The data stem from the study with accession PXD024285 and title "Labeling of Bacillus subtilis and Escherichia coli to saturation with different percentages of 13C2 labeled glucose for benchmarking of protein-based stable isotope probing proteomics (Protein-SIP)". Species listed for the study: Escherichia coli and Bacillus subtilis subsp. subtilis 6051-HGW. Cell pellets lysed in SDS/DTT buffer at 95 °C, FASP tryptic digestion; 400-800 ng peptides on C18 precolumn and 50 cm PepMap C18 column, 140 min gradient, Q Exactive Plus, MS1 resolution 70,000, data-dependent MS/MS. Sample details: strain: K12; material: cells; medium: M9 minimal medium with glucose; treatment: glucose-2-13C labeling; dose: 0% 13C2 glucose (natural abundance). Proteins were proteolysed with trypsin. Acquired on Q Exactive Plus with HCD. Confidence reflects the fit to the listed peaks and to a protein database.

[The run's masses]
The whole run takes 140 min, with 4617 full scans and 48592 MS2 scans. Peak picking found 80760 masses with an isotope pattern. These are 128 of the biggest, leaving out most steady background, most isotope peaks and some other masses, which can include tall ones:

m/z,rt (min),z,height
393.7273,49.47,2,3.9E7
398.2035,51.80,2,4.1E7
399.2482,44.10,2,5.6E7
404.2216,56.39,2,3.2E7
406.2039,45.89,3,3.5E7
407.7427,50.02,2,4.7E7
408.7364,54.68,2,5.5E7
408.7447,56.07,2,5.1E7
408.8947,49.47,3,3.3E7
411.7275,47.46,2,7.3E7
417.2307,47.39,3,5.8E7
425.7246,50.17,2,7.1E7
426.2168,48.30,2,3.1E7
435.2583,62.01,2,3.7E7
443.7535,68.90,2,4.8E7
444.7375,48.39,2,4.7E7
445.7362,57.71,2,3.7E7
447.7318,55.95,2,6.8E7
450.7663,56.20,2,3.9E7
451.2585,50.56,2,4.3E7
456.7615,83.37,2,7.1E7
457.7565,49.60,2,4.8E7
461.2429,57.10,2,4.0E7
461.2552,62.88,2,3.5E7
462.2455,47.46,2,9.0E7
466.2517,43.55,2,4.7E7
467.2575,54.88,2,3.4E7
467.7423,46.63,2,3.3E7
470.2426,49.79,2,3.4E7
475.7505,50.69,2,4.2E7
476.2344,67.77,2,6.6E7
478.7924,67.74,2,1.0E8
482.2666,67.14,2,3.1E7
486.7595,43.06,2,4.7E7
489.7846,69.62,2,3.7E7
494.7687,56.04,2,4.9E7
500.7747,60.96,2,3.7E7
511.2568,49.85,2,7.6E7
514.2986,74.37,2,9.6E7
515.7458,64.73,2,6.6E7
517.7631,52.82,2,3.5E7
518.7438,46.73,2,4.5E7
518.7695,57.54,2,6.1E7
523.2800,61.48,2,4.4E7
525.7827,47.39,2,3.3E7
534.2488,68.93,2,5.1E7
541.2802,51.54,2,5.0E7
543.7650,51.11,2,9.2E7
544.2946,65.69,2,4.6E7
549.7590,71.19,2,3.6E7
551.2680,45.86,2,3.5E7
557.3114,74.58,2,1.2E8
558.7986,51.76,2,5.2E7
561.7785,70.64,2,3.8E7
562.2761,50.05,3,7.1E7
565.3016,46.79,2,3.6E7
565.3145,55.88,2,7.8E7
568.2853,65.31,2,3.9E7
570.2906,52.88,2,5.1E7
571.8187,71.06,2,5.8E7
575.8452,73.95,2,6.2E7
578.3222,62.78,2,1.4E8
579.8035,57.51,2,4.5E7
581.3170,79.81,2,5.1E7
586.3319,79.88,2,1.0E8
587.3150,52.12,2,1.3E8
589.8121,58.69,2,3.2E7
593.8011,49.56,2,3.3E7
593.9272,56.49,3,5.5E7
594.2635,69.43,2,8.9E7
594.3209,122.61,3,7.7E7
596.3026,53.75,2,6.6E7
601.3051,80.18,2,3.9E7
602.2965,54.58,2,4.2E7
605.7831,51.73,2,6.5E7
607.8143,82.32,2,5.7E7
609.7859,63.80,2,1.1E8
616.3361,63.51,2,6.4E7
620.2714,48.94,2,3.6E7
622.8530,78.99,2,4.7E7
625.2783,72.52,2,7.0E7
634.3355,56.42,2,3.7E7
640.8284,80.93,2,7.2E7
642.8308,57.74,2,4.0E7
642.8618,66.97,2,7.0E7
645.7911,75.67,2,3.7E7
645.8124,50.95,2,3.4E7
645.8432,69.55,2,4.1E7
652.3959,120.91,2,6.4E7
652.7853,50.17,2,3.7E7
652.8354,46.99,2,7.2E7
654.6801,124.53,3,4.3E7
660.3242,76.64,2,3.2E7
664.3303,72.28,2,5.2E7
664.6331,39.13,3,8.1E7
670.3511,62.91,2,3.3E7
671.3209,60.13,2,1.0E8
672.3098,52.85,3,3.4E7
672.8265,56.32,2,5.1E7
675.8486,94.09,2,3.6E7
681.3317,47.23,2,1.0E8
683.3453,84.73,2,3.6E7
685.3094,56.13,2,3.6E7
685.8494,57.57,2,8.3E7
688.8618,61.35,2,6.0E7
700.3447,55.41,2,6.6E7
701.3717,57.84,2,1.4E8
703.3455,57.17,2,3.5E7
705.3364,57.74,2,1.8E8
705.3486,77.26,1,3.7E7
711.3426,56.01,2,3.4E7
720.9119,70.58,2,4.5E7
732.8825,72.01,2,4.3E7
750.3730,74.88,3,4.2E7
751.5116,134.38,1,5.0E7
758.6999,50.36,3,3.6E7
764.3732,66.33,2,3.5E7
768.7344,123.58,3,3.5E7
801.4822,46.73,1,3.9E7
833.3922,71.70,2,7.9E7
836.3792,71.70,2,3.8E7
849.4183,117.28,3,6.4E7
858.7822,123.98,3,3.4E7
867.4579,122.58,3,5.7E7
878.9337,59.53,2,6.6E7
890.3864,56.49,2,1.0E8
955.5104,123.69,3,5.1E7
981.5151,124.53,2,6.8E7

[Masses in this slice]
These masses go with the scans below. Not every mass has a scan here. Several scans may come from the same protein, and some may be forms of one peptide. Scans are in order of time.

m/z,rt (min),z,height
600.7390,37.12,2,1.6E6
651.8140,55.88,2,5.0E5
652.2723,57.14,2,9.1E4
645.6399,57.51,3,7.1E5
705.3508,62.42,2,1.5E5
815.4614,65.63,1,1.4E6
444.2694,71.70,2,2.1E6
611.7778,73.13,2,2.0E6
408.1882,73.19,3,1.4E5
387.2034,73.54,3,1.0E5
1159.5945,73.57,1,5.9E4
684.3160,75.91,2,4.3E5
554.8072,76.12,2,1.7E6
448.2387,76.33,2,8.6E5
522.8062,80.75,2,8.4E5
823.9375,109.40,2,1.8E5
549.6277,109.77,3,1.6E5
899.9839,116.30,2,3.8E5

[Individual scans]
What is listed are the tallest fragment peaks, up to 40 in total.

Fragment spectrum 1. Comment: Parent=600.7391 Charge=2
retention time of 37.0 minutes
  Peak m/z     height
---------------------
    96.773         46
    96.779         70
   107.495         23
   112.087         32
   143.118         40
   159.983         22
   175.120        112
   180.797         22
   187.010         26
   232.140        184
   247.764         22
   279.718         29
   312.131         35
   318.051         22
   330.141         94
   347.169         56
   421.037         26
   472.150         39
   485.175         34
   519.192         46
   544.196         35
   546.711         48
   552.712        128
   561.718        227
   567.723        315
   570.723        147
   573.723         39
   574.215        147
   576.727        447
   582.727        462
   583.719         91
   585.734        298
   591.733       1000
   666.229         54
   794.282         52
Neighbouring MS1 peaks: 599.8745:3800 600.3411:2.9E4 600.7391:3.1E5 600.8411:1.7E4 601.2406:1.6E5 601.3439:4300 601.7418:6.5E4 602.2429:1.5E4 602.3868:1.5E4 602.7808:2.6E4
Marked peaks: none
Call: unknown

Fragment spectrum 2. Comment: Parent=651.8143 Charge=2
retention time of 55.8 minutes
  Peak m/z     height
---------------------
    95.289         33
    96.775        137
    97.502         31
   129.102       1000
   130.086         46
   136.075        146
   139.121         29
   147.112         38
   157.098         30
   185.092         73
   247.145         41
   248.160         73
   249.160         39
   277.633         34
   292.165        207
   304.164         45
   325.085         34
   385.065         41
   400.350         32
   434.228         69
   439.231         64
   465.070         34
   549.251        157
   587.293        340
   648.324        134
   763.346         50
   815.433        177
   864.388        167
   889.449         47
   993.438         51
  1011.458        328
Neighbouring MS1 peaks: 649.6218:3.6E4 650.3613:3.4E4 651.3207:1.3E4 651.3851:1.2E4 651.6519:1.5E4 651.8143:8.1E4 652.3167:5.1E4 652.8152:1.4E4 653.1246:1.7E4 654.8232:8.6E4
Marked peaks: y1+ (147.112); y8+ (1011.458); b2+ (292.165); y1-H2O+ (129.102); y1-NH3+ (130.086); y8-H2O+ (993.438); Imm-Y (136.075)
Call: KYEEYINSEK
Probability: 60%
Other candidates: none in contention
Source protein: Type IV secretory system conjugative DNA transfer family protein (P5633_00125, A0AAX3RJ39, Bacillus subtilis), if the peptide is right

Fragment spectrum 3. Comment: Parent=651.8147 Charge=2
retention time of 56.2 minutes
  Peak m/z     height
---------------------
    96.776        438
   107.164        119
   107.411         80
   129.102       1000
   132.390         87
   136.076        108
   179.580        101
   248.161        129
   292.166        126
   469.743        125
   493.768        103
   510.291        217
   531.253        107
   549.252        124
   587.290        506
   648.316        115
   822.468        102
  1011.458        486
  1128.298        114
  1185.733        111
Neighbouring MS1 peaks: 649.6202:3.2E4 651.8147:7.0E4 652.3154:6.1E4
Marked peaks: y8+ (1011.458); b2+ (292.166); y1-H2O+ (129.102); Imm-Y (136.076)
Call: KYEEYINSEK
Probability: 60%
Other candidates: none in contention
Source protein: Type IV secretory system conjugative DNA transfer family protein (P5633_00125, A0AAX3RJ39, Bacillus subtilis), if the peptide is right

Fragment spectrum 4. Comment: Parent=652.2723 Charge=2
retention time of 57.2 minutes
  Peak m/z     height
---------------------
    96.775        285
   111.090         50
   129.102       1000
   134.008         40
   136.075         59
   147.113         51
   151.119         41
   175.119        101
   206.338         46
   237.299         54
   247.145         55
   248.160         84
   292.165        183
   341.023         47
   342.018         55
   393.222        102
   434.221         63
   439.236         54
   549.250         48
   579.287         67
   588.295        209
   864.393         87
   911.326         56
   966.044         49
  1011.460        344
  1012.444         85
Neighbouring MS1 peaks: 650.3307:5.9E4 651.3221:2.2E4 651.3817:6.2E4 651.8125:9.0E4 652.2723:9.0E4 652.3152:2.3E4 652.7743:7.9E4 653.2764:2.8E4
Marked peaks: none
Call: unidentified

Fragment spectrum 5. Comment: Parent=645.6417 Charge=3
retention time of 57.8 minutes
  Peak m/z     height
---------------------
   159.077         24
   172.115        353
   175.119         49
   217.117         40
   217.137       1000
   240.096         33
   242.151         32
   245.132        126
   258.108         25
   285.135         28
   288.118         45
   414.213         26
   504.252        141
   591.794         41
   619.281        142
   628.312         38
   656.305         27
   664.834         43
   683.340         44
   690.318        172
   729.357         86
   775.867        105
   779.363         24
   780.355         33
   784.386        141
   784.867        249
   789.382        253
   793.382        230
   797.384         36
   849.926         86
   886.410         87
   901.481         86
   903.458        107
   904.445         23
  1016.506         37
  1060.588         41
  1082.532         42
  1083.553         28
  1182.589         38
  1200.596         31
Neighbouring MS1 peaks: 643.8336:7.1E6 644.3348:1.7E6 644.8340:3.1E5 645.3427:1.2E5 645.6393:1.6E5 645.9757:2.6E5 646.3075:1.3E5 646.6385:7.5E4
Marked peaks: none
Call: unknown

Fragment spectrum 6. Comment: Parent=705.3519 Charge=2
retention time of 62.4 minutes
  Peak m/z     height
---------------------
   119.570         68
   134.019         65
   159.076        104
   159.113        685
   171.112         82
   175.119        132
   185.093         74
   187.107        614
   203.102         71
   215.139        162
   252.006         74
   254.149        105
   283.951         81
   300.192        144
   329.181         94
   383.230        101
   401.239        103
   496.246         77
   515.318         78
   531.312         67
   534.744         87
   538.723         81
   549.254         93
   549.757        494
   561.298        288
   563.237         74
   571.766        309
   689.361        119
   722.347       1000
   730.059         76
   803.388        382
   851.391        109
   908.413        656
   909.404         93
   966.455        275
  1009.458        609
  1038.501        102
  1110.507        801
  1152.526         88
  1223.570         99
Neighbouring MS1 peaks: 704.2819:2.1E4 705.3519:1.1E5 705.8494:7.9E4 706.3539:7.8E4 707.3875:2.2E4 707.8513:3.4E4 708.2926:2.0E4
Marked peaks: y1+ (175.119); y4+ (496.246); y6+ (722.347); y7+ (851.391); y8+ (908.413); y9+ (1009.458); y10+ (1110.507); b2+ (187.107); b3+ (300.192); b4+ (401.239); b4-H2O+ (383.230); a2+ (159.113); internal TG (159.076); internal TT-H2O (185.093); internal TT (203.102); internal IT (215.139)
Call: SVITTGEPESAYR
Probability: 99%
Other candidates: none in contention
Source protein: Glutathione-regulated potassium-efflux system ancillary protein KefG (kefG, P0A758)

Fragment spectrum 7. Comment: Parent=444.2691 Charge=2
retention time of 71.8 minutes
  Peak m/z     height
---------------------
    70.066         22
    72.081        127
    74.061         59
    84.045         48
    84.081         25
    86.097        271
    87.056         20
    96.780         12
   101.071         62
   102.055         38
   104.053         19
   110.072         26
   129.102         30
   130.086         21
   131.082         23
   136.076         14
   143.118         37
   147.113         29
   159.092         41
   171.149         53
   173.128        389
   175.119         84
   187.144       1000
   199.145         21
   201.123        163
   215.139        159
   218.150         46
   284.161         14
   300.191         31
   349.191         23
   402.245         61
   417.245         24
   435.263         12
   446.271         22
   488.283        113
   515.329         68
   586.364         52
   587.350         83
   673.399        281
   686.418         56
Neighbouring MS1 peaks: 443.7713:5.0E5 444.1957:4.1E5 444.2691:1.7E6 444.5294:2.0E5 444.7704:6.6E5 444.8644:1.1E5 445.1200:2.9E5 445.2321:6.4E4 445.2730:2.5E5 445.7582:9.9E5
Marked peaks: y1+ (175.119); y3+ (402.245); y4+ (515.329); y5+ (586.364); y6+ (673.399); b2+ (215.139); b3-H2O+ (284.161); a1+ (74.061); a2+ (187.144); precursor-H2O++ (435.263); Imm-L/I (86.097); Imm-N (87.056)
Call: TLSALNIR
Probability: 99%
Other candidates: none in contention
Source protein: TraK lipoprotein (traK, P41066)
Probably mixed in: SIVVAIER (2+, m/z 443.77): b2+ (201.123); b3+ (300.191); y3+ (417.245); y4+ (488.283); y5+ (587.350); y6+ (686.418)

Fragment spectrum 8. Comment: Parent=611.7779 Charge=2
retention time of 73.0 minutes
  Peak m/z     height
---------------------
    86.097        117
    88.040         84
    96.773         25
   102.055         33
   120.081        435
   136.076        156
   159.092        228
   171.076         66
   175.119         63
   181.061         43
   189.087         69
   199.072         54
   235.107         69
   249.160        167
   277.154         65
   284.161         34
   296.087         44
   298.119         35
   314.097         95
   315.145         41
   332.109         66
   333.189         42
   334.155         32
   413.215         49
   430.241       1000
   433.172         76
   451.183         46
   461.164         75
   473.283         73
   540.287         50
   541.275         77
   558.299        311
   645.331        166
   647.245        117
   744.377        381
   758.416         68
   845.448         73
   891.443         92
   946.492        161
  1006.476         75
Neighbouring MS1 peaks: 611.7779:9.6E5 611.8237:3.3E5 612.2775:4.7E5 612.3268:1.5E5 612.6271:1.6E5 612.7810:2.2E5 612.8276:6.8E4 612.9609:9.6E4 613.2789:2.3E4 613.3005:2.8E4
Marked peaks: y1+ (175.119); y3+ (333.189); y4+ (430.241); y5+ (558.299); y6+ (744.377); y7+ (891.443); y8+ (1006.476); b3+ (332.109); y4-NH3+ (413.215); y5-H2O+ (540.287); y5-NH3+ (541.275); b2-H2O+ (199.072); b3-H2O+ (314.097); b4-H2O+ (461.164); b5-H2O+ (647.245); a1+ (102.055); a2+ (189.087); internal WQ (315.145); internal FW (334.155); Imm-D (88.040); Imm-F (120.081); Imm-W (159.092)
Call: ESDFWQPGTR
Probability: 99%
Other candidates: none in contention
Source protein: TraK lipoprotein (traK, P41066)
Probably mixed in: LYTSLGDAAVGR (2+, m/z 611.82): b2+ (277.154); y5+ (473.283); y7+ (645.331); y8+ (758.416); y9+ (845.448); y10+ (946.492)

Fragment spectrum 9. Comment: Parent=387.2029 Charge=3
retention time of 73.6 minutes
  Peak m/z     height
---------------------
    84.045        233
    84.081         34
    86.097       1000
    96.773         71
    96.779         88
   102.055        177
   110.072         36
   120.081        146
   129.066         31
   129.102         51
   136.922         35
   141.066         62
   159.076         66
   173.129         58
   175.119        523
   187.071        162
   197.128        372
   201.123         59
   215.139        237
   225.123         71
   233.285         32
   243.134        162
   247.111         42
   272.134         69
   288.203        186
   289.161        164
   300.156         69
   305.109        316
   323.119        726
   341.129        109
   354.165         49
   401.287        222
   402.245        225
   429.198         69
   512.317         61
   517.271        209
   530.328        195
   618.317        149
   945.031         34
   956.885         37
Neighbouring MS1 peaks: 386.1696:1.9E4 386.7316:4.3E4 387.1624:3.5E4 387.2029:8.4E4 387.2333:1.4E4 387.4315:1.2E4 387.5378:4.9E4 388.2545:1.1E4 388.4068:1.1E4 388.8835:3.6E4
Marked peaks: y1+ (175.119); y2+ (289.161); y3+ (402.245); y4+ (517.271); y5+ (618.317); b2+ (187.071); b3+ (300.156); b4+ (429.198); y2-NH3+ (272.134); a2+ (159.076); internal IT-H2O (197.128); internal IT (215.139); internal EL-H2O (225.123); internal EL (243.134); Imm-E-H2O (84.045); Imm-L/I (86.097); Imm-E (102.055)
Call: GELEITDINR
Probability: 99%
Other candidates: none in contention
Source protein: Glucose-1-phosphate thymidylyltransferase 1 (rfbA, P37744)

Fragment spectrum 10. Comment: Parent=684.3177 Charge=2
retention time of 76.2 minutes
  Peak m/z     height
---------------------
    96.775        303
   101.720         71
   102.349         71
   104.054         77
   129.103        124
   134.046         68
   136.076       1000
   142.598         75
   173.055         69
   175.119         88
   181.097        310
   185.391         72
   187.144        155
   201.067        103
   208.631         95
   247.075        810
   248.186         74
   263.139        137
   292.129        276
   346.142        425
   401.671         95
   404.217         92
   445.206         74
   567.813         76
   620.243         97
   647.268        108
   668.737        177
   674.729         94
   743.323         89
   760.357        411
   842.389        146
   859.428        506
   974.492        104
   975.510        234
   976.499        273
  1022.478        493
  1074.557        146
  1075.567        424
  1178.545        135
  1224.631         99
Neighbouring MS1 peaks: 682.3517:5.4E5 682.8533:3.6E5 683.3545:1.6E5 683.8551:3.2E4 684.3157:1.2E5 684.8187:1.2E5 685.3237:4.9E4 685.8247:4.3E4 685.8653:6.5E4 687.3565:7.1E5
Marked peaks: y6+ (647.268); y7+ (760.357); y8+ (859.428); y9+ (1022.478); b2+ (247.075); b3+ (346.142); b10+ (1178.545); y2-NH3+ (173.055); y7-NH3+ (743.323); y8-NH3+ (842.389); internal VY (263.139); Imm-M (104.054); Imm-Y (136.076)
Call: MDVYVIRDGEGN
Probability: 99%
Other candidates: none in contention
Source protein: TraK lipoprotein (traK, P41066)

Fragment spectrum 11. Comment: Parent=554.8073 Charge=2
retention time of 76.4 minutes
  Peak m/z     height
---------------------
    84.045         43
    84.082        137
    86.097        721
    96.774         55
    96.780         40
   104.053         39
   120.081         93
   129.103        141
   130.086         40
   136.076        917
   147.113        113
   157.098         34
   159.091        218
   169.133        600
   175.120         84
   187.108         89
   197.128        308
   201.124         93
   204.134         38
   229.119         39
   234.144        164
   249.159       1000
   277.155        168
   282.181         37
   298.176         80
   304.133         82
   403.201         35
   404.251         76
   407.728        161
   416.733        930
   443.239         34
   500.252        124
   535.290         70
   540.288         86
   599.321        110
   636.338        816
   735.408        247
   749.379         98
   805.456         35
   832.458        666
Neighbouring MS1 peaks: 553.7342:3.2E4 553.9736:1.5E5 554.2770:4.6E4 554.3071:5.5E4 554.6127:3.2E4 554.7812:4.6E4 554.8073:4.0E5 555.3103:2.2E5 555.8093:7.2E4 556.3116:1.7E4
Marked peaks: y1+ (147.113); y2+ (234.144); y4+ (404.251); y5+ (535.290); y6+ (636.338); y7+ (735.408); y8+ (832.458); y8++ (416.733); b2+ (277.155); y1-H2O+ (129.103); y1-NH3+ (130.086); y8-H2O++ (407.728); a2+ (249.159); internal PV-CO (169.133); internal VS (187.108); internal PV (197.128); internal VT (201.124); internal PVT (298.176); internal TMA (304.133); internal VTMA (403.201); internal PVTMA (500.252); internal PVTMAV (599.321); Imm-K-NH3 (84.082); Imm-L/I (86.097); Imm-M (104.053); Imm-Y (136.076)
Call: LYPVTMAVSK
Probability: 99%
Other candidates: none in contention
Source protein: Glucose-1-phosphate thymidylyltransferase 1 (rfbA, P37744)

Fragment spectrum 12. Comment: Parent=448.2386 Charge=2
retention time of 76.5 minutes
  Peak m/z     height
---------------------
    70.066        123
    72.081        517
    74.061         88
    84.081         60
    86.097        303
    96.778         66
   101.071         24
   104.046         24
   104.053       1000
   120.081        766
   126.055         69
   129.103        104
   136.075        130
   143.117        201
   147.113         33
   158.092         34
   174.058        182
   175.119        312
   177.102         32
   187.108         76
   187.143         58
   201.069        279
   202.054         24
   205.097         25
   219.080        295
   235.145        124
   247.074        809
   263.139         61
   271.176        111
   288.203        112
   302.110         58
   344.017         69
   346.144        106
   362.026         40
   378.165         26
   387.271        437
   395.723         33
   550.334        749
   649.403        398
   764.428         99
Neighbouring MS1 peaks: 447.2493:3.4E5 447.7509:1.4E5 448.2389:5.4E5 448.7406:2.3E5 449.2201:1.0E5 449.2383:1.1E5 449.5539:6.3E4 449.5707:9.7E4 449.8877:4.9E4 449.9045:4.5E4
Against scan 10, the neutral mass is about 472.16 Da lighter. Shared peaks include scan 10's b2+ and b3+. Shifted by that mass: scan 10's y7+ to 288.203 (y2+ here), y8+ to 387.271 (y3+ here).
Marked peaks: y1+ (175.119); y2+ (288.203); y3+ (387.271); y4+ (550.334); y5+ (649.403); y6+ (764.428); b2+ (247.074); b3+ (346.144); y1-NH3+ (158.092); y2-NH3+ (271.176); a2+ (219.080); internal VY-CO (235.145); internal VY (263.139); internal DVY (378.165); Imm-V (72.081); Imm-L/I (86.097); Imm-M (104.053); Imm-Y (136.075)
Call: MDVYVIR
Probability: 99%
Other candidates: none in contention
Source protein: TraK lipoprotein (traK, P41066)

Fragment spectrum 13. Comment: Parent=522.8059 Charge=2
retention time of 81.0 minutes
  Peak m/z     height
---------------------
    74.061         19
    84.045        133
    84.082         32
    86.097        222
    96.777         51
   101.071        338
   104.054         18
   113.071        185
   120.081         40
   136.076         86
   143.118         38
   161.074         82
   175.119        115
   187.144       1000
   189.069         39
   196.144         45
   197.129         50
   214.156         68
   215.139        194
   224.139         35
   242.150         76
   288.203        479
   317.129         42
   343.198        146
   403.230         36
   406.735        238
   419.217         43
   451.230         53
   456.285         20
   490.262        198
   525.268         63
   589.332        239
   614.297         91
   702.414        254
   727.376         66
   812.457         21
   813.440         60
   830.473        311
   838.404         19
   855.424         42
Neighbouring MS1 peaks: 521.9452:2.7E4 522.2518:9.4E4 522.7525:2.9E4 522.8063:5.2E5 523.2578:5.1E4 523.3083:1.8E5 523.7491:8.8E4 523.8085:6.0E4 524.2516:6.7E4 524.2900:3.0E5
Marked peaks: y1+ (175.119); y2+ (288.203); y3+ (403.230); y4+ (490.262); y5+ (589.332); y6+ (702.414); y7+ (830.473); b2+ (215.139); b3+ (343.198); b4+ (456.285); y7-H2O+ (812.457); y7-NH3+ (813.440); y7-H2O++ (406.735); b2-H2O+ (197.129); a1+ (74.061); a2+ (187.144); internal IQ-CO (214.156); internal IQ (242.150); Imm-Q-NH3 (84.045); Imm-L/I (86.097); Imm-Q (101.071)
Call: TIQLVSDLR
Probability: 99%
Other candidates: none in contention
Source protein: TraK lipoprotein (traK, P41066)

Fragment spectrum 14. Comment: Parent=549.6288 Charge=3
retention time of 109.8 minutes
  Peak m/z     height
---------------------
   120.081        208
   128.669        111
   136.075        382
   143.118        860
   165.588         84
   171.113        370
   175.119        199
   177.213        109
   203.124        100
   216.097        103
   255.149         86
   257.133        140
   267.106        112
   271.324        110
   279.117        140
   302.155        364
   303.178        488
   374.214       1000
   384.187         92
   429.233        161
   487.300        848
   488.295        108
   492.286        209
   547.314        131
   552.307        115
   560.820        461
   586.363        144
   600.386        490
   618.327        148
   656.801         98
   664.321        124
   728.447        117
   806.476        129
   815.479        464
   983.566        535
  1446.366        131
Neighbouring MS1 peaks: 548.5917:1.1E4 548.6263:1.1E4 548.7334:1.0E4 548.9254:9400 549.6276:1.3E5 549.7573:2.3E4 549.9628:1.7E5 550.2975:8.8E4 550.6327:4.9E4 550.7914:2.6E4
Marked peaks: y1+ (175.119); y3+ (303.178); y4+ (374.214); y5+ (487.300); y6+ (600.386); y7+ (728.447); y8+ (815.479); y10+ (983.566); y10++ (492.286); b2+ (171.113); b3+ (302.155); b6+ (664.321); y11-H2O++ (547.314); a2+ (143.118); internal SQ (216.097); internal MF (279.117); internal SQPA (384.187); Imm-F (120.081)
Call: AVMFSQPASQLLAGAR
Probability: 99%
Other candidates: none in contention
Source protein: TraK lipoprotein (traK, P41066)

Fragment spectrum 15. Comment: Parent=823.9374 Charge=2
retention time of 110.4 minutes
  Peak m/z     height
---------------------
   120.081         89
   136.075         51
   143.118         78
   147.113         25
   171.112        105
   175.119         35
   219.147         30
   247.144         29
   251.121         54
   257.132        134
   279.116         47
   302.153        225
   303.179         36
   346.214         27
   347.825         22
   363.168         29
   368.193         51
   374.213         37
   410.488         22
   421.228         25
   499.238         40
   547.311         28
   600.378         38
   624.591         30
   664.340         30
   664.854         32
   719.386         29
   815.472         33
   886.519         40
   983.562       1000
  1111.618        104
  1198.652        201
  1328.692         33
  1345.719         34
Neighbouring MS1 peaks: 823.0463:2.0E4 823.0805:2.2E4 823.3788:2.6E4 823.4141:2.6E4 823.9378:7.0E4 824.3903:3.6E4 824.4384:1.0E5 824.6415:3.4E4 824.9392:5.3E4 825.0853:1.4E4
Same neutral mass as scan 14, in a different charge state. The peaks in common include that scan's b2+, b3+, y1+, y3+, y4+, y6+, y8+ and y10+.
Marked peaks: y1+ (175.119); y3+ (303.179); y4+ (374.213); y6+ (600.378); y8+ (815.472); y10+ (983.562); y11+ (1111.618); y12+ (1198.652); y13+ (1345.719); b2+ (171.112); b3+ (302.153); y11-H2O++ (547.311); y13-NH3+ (1328.692); y13-NH3++ (664.854); a2+ (143.118); internal MF-CO (251.121); internal MF (279.116); internal FSQ (363.168); Imm-F (120.081)
Call: AVMFSQPASQLLAGAR
Probability: 99%
Other candidates: none in contention
Source protein: TraK lipoprotein (traK, P41066)

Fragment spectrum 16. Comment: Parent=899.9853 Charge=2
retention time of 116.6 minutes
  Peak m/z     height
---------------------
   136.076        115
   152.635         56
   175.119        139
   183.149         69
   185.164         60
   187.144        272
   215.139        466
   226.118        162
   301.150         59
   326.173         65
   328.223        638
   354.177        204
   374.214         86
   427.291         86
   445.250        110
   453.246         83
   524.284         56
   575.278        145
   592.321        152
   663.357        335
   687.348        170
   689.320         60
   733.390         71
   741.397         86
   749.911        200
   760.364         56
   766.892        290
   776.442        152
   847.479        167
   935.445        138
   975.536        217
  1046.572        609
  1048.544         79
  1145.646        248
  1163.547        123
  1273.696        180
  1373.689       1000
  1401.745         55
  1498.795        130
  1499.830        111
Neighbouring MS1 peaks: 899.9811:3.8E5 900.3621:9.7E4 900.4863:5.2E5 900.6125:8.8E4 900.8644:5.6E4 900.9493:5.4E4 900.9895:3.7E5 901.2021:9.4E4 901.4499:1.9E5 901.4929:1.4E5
Marked peaks: y1+ (175.119); y3+ (374.214); y4+ (445.250); y5+ (592.321); y6+ (663.357); y7+ (776.442); y8+ (847.479); y9+ (975.536); y10+ (1046.572); y11+ (1145.646); y12+ (1273.696); y13+ (1401.745); y14+ (1498.795); y14++ (749.911); b4+ (301.150); y14-NH3++ (741.397); b10-NH3+ (935.445); internal PQ (226.118); internal PQQ (354.177); internal PQQV (453.246); internal PQQVA (524.284)
Call: GGVSPQQVAQAIAFAQAR
Probability: 99%
Other candidates: none in contention
Source protein: Argininosuccinate lyase (argH, P11447)

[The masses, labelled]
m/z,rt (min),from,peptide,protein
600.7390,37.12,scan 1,unassigned,-
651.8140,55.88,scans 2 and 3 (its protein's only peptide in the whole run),KYEEYINSEK (uncertain),"Type IV secretory system conjugative DNA transfer family protein (A0AAX3RJ39), if the peptide is right (rests on one peptide)"
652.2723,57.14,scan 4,unassigned,-
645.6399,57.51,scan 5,unassigned,-
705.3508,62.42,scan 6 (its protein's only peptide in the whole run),SVITTGEPESAYR,kefG (rests on one peptide)
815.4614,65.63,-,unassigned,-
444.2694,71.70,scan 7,TLSALNIR,traK
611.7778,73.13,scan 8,ESDFWQPGTR,traK
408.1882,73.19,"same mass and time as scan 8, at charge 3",ESDFWQPGTR,traK
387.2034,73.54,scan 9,GELEITDINR,rfbA
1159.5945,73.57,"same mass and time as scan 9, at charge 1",GELEITDINR,rfbA
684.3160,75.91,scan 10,MDVYVIRDGEGN,traK
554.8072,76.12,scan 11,LYPVTMAVSK,rfbA
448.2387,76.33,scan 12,MDVYVIR,traK
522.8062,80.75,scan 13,TIQLVSDLR,traK
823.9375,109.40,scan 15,AVMFSQPASQLLAGAR,traK
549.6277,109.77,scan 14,AVMFSQPASQLLAGAR,traK
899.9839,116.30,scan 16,GGVSPQQVAQAIAFAQAR,argH

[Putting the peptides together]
- Scans 7, 8, 10, 12, 13, 14 and 15: 6 peptides of TraK lipoprotein (traK, P41066). These scans cover residues 114-122 and 197-242 of its 242 residues.
- Scans 9 and 11: 2 peptides of Glucose-1-phosphate thymidylyltransferase 1 (rfbA, P37744). These scans cover residues 17-26 and 196-205 of its 293 residues.